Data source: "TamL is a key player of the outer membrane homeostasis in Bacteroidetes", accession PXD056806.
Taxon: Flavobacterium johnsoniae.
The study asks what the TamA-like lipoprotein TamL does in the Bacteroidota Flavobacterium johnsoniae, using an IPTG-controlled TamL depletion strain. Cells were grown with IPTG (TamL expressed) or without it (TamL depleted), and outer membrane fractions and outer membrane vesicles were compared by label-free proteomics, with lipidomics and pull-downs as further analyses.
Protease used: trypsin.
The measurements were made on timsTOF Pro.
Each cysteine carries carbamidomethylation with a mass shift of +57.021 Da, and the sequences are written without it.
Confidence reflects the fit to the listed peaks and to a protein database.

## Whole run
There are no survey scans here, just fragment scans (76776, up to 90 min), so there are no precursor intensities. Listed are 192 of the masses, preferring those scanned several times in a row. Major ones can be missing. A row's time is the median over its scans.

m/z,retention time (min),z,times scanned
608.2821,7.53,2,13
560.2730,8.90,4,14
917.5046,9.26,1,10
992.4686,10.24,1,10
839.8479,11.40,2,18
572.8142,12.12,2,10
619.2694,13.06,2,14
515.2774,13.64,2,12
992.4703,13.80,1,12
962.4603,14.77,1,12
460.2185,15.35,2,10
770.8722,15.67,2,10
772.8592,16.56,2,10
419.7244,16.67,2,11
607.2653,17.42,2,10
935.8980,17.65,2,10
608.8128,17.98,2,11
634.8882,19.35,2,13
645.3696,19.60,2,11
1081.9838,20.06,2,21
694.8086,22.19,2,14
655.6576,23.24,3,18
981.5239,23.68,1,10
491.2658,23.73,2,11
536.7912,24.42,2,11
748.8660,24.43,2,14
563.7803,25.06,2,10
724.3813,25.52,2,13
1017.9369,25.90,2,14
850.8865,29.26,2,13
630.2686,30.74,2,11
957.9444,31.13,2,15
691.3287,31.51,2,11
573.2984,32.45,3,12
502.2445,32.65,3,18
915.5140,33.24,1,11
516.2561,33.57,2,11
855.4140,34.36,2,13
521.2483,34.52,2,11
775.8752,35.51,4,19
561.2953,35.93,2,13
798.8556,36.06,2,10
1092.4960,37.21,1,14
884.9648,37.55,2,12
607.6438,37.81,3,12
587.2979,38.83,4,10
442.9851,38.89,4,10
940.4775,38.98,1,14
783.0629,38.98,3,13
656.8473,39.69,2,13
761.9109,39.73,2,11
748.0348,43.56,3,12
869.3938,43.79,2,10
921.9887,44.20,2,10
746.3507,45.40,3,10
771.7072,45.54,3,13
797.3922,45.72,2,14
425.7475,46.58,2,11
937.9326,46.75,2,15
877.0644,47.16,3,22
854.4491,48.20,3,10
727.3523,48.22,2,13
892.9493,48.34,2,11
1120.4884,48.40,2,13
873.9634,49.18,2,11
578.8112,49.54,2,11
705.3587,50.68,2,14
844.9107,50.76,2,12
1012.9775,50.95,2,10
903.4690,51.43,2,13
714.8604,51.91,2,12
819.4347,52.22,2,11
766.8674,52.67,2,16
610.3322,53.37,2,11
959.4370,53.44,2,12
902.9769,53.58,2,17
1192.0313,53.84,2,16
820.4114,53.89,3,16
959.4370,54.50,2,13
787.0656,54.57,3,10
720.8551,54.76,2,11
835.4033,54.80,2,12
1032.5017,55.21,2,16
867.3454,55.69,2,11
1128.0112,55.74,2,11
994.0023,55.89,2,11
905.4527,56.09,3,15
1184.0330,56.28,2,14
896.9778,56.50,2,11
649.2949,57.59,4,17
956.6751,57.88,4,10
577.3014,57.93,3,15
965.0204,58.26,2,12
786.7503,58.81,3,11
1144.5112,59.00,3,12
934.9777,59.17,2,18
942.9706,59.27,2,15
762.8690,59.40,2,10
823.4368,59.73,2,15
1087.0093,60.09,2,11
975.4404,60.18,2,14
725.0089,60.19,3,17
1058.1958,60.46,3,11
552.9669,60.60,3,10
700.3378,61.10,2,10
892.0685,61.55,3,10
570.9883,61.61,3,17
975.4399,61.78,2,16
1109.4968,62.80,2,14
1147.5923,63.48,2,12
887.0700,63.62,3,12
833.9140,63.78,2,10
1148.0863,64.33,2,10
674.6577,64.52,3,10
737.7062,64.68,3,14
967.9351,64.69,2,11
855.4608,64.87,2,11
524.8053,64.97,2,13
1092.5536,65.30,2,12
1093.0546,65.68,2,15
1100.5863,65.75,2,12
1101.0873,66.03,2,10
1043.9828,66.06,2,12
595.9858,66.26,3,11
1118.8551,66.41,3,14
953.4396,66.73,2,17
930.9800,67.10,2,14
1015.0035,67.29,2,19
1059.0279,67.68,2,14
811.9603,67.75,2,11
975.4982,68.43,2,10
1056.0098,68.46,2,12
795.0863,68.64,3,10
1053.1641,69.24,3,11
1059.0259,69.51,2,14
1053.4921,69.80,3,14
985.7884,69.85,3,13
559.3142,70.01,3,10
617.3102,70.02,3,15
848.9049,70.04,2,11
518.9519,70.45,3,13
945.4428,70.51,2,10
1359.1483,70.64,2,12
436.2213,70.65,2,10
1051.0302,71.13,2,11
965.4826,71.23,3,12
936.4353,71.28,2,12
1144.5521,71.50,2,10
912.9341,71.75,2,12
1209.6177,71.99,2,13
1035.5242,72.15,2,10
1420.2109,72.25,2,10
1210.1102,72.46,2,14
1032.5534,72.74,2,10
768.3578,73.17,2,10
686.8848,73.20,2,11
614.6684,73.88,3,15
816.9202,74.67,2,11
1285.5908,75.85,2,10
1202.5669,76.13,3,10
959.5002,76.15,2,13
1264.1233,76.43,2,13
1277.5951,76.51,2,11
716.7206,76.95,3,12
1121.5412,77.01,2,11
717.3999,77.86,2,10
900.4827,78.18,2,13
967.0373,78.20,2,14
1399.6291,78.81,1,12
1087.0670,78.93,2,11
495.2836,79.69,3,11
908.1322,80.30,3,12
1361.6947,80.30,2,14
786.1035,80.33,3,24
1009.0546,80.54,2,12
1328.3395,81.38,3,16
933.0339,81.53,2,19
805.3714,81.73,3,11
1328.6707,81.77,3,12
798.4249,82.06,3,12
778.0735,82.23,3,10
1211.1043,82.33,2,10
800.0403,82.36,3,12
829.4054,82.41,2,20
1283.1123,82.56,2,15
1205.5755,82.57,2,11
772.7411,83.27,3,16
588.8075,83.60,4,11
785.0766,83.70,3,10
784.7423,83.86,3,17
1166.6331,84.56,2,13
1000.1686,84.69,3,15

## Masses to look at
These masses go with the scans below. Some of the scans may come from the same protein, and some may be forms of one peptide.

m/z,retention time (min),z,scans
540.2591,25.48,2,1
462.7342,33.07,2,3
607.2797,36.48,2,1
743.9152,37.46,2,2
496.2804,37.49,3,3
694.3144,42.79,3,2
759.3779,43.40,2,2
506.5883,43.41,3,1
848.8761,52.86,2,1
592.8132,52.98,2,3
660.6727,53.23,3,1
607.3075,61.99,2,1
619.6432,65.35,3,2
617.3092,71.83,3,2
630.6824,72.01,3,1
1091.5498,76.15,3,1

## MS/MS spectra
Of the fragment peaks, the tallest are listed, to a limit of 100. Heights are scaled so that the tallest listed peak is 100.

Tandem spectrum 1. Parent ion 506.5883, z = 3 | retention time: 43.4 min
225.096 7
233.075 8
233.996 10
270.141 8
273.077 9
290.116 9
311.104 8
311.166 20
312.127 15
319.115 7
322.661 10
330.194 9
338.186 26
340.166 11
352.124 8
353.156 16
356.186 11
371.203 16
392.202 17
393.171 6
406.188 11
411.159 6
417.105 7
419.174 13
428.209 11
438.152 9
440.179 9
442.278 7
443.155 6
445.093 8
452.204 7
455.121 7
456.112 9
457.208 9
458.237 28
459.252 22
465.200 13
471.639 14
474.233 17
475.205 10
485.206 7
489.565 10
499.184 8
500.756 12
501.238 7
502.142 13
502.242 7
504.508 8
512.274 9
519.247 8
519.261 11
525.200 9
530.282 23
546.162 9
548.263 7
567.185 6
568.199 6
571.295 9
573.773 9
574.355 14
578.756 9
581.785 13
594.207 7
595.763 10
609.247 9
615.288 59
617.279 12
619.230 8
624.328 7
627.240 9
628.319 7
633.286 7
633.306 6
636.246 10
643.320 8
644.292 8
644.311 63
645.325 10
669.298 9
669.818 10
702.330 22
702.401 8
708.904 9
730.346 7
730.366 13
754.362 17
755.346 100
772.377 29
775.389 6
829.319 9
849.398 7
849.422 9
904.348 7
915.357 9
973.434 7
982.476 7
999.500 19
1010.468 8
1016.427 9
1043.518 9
Identified fragments:
y3 +HSK 371.203
y4 +S 458.237
y5 +W 644.311
y5++ 322.661
y6 +Q 772.377
y8 +NI 999.500
y9++ +Y 581.785
b3 +QNI 356.186
b4 +Y 519.261
b5 +N 633.306
y6-H2O 754.362
y6-NH3 755.346
y8-NH3 982.476
b2-H2O 225.096
b3-H2O 338.186
b4-H2O 501.238
b5-H2O 615.288
Top hit: QNIYNIQWSHSK
Chance of being right: 99%
Source protein: Organic solvent tolerance protein OstA-like protein (Fjoh_4586, A5FB33)

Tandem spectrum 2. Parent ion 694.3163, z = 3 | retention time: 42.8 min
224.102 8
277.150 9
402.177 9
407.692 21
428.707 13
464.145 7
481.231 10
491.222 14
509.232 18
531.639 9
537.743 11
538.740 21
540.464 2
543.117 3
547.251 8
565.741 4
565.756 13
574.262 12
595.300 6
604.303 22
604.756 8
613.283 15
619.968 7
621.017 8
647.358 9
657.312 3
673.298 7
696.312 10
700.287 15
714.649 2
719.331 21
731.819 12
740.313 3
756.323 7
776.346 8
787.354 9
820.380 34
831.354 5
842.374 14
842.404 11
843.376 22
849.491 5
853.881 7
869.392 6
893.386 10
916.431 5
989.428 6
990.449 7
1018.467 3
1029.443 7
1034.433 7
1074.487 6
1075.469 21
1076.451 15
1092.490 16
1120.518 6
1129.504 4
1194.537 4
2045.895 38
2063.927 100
Identified fragments:
y4 491.222
y5 +L 604.303
y6 +D 719.331
y7 +T 820.380
y10 +GTN 1092.490
b8 842.374
b9 +F 989.428
b11++ +GT 574.262
y7-NH3++ 402.177
y9-H2O++ 509.232
y10-H2O 1074.487
y10-NH3 1075.469
y10-H2O++ 537.743
b5-H2O 481.231
b10-NH3 1029.443
b11-H2O 1129.504
b11-NH3++ 565.741
b13-NH3++ 673.298
b15-NH3++ 787.354
Top hit: NGGRNDDLFGTNTDLNDSR
Chance of being right: 90%
Source protein: Organic solvent tolerance protein OstA-like protein (Fjoh_4586, A5FB33)

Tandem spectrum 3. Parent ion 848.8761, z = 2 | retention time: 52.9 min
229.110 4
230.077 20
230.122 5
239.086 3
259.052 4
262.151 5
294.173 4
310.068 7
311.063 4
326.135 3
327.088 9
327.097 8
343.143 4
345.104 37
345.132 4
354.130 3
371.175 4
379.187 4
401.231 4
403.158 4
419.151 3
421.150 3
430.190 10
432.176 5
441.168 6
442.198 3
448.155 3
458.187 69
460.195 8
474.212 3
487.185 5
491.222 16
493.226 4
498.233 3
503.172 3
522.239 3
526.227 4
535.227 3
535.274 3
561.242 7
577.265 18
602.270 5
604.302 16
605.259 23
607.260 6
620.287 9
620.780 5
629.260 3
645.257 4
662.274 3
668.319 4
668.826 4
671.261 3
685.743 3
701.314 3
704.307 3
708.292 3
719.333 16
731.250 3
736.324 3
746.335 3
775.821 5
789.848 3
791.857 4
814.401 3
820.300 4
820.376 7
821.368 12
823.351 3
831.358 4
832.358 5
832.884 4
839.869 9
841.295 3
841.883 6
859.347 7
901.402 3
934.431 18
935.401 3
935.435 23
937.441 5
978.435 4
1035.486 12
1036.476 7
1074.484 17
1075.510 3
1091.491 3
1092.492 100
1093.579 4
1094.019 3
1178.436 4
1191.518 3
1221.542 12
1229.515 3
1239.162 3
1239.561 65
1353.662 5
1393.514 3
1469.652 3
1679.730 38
Against scan 2, the neutral mass is about 384.19 Da lighter. Recurring here: scan 2's y4, y5, y6, y7 and y10. Moved by the same mass: that scan's b8 to 458.187 (b4 here).
Identified fragments:
y2 +SR 262.151
y4 +ND 491.222
y5 +L 604.302
y6 +D 719.333
y7 +T 820.376
y8 +N 934.431
y9 +T 1035.486
y10 +G 1092.492
y11 +F 1239.561
y11++ 620.287
y14++ +DDL 791.857
b2 +ND 230.077
b3 +D 345.104
b4 +L 458.187
b5 +F 605.259
b6 +G 662.274
b9 +TNT 978.435
y6-H2O 701.314
y10-H2O 1074.484
y11-H2O 1221.542
y12-NH3++ 668.319
b3-H2O 327.097
b4-NH3 441.168
b6-NH3 645.257
b8-H2O 859.347
a4 430.190
a5 577.265
p-H2O++ 839.869
internal TNTD 432.176
y12-NH3++ iso1 668.826
Top hit: NDDLFGTNTDLNDSR
Chance of being right: 99%
Source protein: Organic solvent tolerance protein OstA-like protein (Fjoh_4586, A5FB33)

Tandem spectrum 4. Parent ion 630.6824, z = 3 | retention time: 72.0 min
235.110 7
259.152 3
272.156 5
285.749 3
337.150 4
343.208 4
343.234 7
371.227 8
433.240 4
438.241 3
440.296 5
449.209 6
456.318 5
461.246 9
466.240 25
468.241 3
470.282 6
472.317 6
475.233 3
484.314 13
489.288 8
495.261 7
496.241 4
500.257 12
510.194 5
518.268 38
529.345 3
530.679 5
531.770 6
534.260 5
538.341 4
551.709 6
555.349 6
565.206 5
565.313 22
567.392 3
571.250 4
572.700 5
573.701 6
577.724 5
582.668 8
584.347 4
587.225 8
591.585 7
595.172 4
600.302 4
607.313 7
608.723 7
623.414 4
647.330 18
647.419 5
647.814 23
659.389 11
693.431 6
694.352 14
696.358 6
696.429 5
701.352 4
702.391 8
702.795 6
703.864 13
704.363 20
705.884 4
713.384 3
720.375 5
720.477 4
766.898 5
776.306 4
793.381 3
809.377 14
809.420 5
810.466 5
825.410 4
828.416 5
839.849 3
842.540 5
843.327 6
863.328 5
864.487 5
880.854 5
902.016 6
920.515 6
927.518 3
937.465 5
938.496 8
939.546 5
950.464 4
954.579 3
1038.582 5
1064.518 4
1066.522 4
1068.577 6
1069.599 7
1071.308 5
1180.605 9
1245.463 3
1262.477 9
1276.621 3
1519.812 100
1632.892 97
Identified fragments:
y4 466.240
y5 +V 565.313
y6 +E 694.352
y7 +D 809.377
y8 +K 937.465
y9 +E 1066.522
y11++ +NL 647.330
y12++ +L 703.864
y13 +I 1519.812
y14 +I 1632.892
y15+++ +I 582.668
y16++ +G 902.016
b4 371.227
b5 +I 484.314
y4-NH3 449.209
y11-NH3 1276.621
y15-H2O++ 864.487
b7-H2O 693.431
a4 343.234
a5 456.318
internal YA 235.110
y12++ iso1 704.363
Top hit: SGIIILNLEKDEVYAGR
Chance of being right: 99%
Source protein: Organic solvent tolerance protein OstA-like protein (Fjoh_4586, A5FB33)

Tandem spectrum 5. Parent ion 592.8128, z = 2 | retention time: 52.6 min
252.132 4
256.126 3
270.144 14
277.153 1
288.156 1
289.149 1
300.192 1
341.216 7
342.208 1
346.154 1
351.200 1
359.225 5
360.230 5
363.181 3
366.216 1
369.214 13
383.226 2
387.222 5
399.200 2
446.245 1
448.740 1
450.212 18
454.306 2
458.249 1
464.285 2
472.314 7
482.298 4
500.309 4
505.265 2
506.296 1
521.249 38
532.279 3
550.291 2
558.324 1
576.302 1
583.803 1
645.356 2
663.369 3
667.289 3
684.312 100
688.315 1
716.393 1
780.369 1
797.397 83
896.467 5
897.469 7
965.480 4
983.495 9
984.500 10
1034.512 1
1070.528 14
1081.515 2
Identified fragments: none
Top hit: no peptide assigned
Some peaks fit a peptide that may have been co-isolated: LSSVLYASMGR, charge 2, m/z 592.31; its peaks: b3 288.156, y3 363.181, b4 387.222, y4 450.212, b5 500.309, y5 521.249, b6 663.369, y6 684.312, y7 797.397, y8 896.467, y9 983.495, y10 1070.528

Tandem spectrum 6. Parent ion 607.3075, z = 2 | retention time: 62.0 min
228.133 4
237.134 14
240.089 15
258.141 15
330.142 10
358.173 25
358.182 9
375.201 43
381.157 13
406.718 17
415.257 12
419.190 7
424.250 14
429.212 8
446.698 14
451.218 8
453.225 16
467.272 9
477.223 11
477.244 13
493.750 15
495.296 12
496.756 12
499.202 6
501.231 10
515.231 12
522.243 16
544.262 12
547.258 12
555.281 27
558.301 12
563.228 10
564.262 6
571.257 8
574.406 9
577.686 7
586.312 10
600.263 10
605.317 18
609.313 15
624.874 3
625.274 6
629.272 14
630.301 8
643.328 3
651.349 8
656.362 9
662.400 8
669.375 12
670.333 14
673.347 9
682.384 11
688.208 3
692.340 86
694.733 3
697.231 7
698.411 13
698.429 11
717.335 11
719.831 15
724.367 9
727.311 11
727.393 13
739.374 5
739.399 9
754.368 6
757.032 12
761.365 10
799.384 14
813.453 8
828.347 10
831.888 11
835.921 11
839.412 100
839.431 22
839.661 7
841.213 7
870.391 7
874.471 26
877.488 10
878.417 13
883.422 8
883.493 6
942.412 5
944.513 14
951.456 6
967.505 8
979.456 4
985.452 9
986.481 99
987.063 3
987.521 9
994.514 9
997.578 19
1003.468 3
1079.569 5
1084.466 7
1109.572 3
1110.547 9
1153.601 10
Identified fragments:
y5 605.317
y6 +S 692.340
y7 +F 839.412
y8 +F 986.481
y8++ 493.750
b2 +NL 228.133
b3 +F 375.201
b5 +FS 609.313
y2-H2O 258.141
b3-NH3 358.173
Top hit: NLFFSTEVEK
Chance of being right: 90%
Source protein: UDP-glucose 6-dehydrogenase (Fjoh_0358, A5FN20)

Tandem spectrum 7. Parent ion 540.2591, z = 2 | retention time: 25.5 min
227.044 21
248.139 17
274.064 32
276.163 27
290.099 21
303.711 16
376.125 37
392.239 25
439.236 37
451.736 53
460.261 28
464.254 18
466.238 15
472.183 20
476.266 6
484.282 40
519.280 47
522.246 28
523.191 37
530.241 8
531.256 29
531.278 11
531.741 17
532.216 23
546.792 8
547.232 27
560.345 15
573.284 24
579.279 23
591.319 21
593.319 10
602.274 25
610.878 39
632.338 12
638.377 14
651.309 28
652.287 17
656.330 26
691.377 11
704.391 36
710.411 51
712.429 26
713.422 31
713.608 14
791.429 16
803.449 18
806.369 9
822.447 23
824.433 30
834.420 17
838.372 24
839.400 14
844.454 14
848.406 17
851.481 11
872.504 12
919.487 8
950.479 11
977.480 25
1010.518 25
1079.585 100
Identified fragments:
y2 +TR 276.163
y5 +SID 591.319
y6 +L 704.391
y7 +S 791.429
y8 +Q 919.487
b3 +CQS 376.125
y8-NH3++ 451.736
b4-NH3 472.183
p-H2O++ 531.256
p-NH3++ 531.741
Top hit: CQSLSIDTR
Chance of being right: 98%
Source protein: UDP-N-acetylmuramoyl-tripeptide--D-alanyl-D-alanine ligase (murF, Q8KRM7)

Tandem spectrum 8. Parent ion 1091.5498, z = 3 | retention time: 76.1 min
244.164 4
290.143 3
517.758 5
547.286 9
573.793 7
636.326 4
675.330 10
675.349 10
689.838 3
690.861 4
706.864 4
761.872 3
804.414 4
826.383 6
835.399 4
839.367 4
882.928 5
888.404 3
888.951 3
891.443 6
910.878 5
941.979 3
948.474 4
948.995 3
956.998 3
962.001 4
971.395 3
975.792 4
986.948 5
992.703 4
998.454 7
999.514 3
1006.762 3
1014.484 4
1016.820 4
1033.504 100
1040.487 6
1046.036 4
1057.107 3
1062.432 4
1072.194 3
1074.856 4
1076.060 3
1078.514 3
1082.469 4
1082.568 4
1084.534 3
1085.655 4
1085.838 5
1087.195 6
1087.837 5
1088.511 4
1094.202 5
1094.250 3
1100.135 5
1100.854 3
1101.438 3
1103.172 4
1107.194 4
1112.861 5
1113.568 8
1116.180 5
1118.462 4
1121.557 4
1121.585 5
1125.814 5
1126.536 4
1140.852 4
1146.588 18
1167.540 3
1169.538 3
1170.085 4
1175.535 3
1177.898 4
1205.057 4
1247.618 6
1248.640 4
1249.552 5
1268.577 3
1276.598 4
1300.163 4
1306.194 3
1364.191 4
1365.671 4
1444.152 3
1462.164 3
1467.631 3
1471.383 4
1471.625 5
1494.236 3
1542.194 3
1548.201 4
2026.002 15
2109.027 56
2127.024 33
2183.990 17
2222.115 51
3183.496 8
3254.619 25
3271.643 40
Identified fragments:
y2 +DR 290.143
y5 +GSI 547.286
y6 +Q 675.349
y9 +PNF 1033.504
y10 +L 1146.588
y10++ 573.793
y11 +T 1247.618
y12++ +M 689.838
b16++ 891.443
b18 +LM 2026.002
b19 +T 2127.024
y7-H2O 804.414
b9-H2O 948.474
b14-NH3++ 761.872
b15-NH3++ 826.383
b16-NH3++ 882.928
b19-H2O 2109.027
b20-H2O 2222.115
Top hit: ISLSATHQQNTQTEEILMTLPNFQGSIDR
Chance of being right: 90%
Source protein: Organic solvent tolerance protein OstA-like protein (Fjoh_4586, A5FB33)

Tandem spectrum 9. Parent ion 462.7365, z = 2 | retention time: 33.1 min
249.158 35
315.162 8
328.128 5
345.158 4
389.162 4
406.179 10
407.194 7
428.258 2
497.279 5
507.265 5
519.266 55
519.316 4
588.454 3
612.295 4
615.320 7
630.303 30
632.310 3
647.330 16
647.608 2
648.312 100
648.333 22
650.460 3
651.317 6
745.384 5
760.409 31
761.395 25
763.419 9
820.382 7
Identified fragments:
y3 +CAR 406.179
y4 +L 519.266
y5 +E 648.312
y6 +I 761.395
y3-NH3 389.162
y5-H2O 630.303
a2 249.158
internal LCA 345.158
Top hit: YIELCAR
Chance of being right: 99%
Source protein: UDP-glucose 6-dehydrogenase (Fjoh_0358, A5FN20)

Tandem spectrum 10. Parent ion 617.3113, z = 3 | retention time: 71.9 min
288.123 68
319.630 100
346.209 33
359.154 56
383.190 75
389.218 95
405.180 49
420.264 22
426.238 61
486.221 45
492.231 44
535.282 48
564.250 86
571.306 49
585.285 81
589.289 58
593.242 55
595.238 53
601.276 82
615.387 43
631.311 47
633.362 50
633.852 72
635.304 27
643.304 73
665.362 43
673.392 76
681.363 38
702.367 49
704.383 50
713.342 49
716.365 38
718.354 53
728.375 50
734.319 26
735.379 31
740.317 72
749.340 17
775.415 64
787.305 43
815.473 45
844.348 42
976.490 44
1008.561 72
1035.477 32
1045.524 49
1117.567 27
Identified fragments:
y3 +QAK 346.209
y5 +NE 589.289
y6 +I 702.367
y7 +L 815.473
y9 +DD 1045.524
b3 +ESA 288.123
b4 +A 359.154
b6 +IY 635.304
b10 1035.477
b7-H2O 716.365
Top hit: ESAAIYVADDLINEQAK
Chance of being right: 99%
Source protein: UDP-glucose 6-dehydrogenase (Fjoh_0358, A5FN20)

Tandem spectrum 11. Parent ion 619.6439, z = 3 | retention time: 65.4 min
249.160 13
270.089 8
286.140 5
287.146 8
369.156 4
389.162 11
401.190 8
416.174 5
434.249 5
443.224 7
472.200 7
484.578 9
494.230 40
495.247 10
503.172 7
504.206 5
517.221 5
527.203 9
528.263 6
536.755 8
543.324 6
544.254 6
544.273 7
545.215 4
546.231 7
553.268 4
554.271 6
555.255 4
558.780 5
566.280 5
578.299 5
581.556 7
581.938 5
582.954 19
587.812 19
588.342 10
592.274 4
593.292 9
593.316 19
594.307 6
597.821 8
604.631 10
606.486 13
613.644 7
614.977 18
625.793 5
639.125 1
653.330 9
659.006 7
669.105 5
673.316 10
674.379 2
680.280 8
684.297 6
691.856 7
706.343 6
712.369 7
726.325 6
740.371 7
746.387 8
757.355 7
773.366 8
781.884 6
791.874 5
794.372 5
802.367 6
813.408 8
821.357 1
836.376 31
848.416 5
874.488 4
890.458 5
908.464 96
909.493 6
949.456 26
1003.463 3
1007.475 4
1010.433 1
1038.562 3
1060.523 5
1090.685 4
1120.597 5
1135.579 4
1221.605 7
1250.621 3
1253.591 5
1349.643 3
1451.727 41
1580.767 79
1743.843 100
Identified fragments:
y4 494.230
y5 +V 593.316
y6 +F 740.371
y8 +PA 908.464
y12 1451.727
y12+++ 484.578
y13 +E 1580.767
y14 +Y 1743.843
b4 553.268
b5 +M 684.297
b6 +H 821.357
b7 +K 949.456
b13++ 813.408
y7-NH3 794.372
y8-H2O 890.458
y10-H2O++ 578.299
y13-H2O++ 781.884
a2 249.160
p-H2O+++ 613.644
internal FMH 416.174
internal HKPA 434.249
internal FMHK 544.273
internal EFMH 545.215
Top hit: IYEFMHKPAFVFDGR
Chance of being right: 99%
Source protein: UDP-glucose 6-dehydrogenase (Fjoh_0358, A5FN20)

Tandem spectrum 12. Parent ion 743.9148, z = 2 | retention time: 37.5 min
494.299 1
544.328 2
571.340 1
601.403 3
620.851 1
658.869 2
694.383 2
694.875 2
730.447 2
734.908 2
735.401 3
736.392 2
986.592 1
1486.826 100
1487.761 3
Identified fragments:
y5 601.403
y6 +E 730.447
y9 +GAK 986.592
y10++ +T 544.328
y12++ +DN 658.869
y13++ +A 694.383
p-H2O++ 734.908
p-NH3++ 735.401
p 1486.826
Top hit: VADNTGAKEVLTIR
Chance of being right: 90%
Source protein: Large ribosomal subunit protein uL14 (rplN, A5FMZ0)

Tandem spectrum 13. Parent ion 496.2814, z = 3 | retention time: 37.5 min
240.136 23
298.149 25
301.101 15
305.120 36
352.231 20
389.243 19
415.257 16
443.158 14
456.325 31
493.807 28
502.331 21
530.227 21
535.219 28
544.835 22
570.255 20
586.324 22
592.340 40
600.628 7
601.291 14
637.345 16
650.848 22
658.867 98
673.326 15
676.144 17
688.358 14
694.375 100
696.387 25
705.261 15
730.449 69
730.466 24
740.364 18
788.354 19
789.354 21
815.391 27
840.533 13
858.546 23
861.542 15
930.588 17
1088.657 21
The same neutral mass as scan 12, in a different charge state and at about the same time. The peaks in common include scan 12's y6, y12++ and y13++.
Identified fragments:
y3 +TIR 389.243
y4 +L 502.331
y6 +EV 730.449
y7 +K 858.546
y9++ +GA 493.807
y12++ +DNT 658.867
y13++ +A 694.375
y7-H2O 840.533
y11-H2O++ 592.340
b8-NH3 740.364
Top hit: VADNTGAKEVLTIR
Chance of being right: 99%
Source protein: Large ribosomal subunit protein uL14 (rplN, A5FMZ0)

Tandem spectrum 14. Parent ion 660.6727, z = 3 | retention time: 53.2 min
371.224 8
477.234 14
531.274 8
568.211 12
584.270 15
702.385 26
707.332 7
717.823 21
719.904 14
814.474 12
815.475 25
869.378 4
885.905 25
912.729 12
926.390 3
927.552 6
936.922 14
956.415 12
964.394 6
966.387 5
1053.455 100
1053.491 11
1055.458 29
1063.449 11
Identified fragments:
y4 477.234
y7 +YND 869.378
y8 +S 956.415
y9 +P 1053.455
b5 531.274
b8 +GII 814.474
b9 +I 927.552
Top hit: EKSVSGIIIPSYNDSNTR
Chance of being right: 90%
Source protein: Organic solvent tolerance protein OstA-like protein (Fjoh_4586, A5FB33)

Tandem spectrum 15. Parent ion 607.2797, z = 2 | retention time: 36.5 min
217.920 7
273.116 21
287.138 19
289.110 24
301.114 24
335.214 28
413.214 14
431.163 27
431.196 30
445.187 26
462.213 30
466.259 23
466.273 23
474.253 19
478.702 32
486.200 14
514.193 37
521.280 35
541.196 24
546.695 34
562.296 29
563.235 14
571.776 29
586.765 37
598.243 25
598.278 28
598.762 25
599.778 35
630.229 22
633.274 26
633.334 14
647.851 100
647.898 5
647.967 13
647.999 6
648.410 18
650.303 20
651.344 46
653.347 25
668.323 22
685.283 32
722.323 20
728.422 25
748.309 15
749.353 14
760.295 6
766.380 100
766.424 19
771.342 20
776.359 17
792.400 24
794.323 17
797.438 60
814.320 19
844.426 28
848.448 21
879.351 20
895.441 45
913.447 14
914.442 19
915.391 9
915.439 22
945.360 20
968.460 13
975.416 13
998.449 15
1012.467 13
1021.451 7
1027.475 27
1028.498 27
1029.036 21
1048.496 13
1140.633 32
Identified fragments:
y4 466.273
y6 +AN 651.344
y7 +D 766.380
y8 +F 913.447
y9 +N 1027.475
b3 +GEN 301.114
y5-H2O 562.296
y6-H2O 633.334
y7-NH3 749.353
y8-H2O 895.441
b4-NH3 431.163
a3 273.116
p-H2O++ 598.278
p-NH3++ 598.762
internal ANT 287.138
Top hit: GENFDANTFAK
Chance of being right: 99%
Source protein: UDP-N-acetylmuramoyl-tripeptide--D-alanyl-D-alanine ligase (murF, Q8KRM7)

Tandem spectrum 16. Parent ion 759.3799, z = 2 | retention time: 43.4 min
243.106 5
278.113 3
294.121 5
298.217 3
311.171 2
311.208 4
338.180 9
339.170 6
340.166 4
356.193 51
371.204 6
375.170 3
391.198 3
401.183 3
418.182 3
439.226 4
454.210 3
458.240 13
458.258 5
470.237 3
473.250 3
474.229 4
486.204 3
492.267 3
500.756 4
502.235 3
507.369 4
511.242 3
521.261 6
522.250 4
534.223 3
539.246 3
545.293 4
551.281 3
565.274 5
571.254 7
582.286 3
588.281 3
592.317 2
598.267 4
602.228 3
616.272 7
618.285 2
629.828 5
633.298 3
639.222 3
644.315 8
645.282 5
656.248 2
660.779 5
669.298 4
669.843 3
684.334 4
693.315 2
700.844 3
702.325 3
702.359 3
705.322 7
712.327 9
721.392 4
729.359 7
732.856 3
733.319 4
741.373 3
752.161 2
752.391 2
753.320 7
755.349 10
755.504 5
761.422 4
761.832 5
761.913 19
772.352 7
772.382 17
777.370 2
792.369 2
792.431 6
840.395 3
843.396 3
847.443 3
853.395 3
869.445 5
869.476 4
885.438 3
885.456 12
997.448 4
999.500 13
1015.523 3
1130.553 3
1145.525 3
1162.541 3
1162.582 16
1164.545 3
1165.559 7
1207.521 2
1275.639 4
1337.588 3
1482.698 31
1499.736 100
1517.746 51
The same neutral mass as scan 1, in a different charge state and at about the same time. The peaks in common include that scan's b3, b5, y3, y4, y5, y6 and y8.
Identified fragments:
y3 +HSK 371.204
y4 +S 458.240
y5 +W 644.315
y6 +Q 772.382
y7 +I 885.456
y8 +N 999.500
y10 +IY 1275.639
b2 +QN 243.106
b3 +I 356.193
b5 +YN 633.298
y6-NH3 755.349
y9-NH3 1145.525
b3-H2O 338.180
b3-NH3 339.170
b4-NH3 502.235
b5-NH3 616.272
b6-NH3 729.359
p 1517.746
internal NIY 391.198
Top hit: QNIYNIQWSHSK
Chance of being right: 98%
Source protein: Organic solvent tolerance protein OstA-like protein (Fjoh_4586, A5FB33)

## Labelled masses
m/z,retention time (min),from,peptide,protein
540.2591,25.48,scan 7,CQSLSIDTR,murF
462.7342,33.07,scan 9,YIELCAR,UDP-glucose 6-dehydrogenase (A5FN20)
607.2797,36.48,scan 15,GENFDANTFAK,murF
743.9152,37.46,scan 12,VADNTGAKEVLTIR,rplN
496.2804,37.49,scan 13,VADNTGAKEVLTIR,rplN
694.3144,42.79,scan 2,NGGRNDDLFGTNTDLNDSR,Organic solvent tolerance protein OstA-like protein (A5FB33)
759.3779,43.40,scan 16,QNIYNIQWSHSK,Organic solvent tolerance protein OstA-like protein (A5FB33)
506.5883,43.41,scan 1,QNIYNIQWSHSK,Organic solvent tolerance protein OstA-like protein (A5FB33)
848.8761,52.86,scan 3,NDDLFGTNTDLNDSR,Organic solvent tolerance protein OstA-like protein (A5FB33)
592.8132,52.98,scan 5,unknown,-
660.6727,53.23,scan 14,EKSVSGIIIPSYNDSNTR,Organic solvent tolerance protein OstA-like protein (A5FB33)
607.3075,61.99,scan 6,NLFFSTEVEK,UDP-glucose 6-dehydrogenase (A5FN20)
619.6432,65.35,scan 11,IYEFMHKPAFVFDGR,UDP-glucose 6-dehydrogenase (A5FN20)
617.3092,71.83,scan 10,ESAAIYVADDLINEQAK,UDP-glucose 6-dehydrogenase (A5FN20)
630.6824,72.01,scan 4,SGIIILNLEKDEVYAGR,Organic solvent tolerance protein OstA-like protein (A5FB33)
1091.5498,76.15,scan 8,ISLSATHQQNTQTEEILMTLPNFQGSIDR,Organic solvent tolerance protein OstA-like protein (A5FB33)

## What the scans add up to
- Scans 1, 2, 3, 4, 8, 14 and 16: 6 peptides of Organic solvent tolerance protein OstA-like protein (Fjoh_4586, A5FB33). These scans cover residues 140-156, 279-296, 365-376, 433-461 and 775-793 of its 922 residues.
- Scans 6, 9, 10 and 11: 4 peptides of UDP-glucose 6-dehydrogenase (Fjoh_0358, A5FN20). These scans cover residues 70-79, 110-116, 348-364 and 429-443 of its 463 residues.
- Scans 7 and 15: 2 peptides of UDP-N-acetylmuramoyl-tripeptide--D-alanyl-D-alanine ligase (murF, Q8KRM7). These scans cover residues 13-21 and 34-44 of its 428 residues.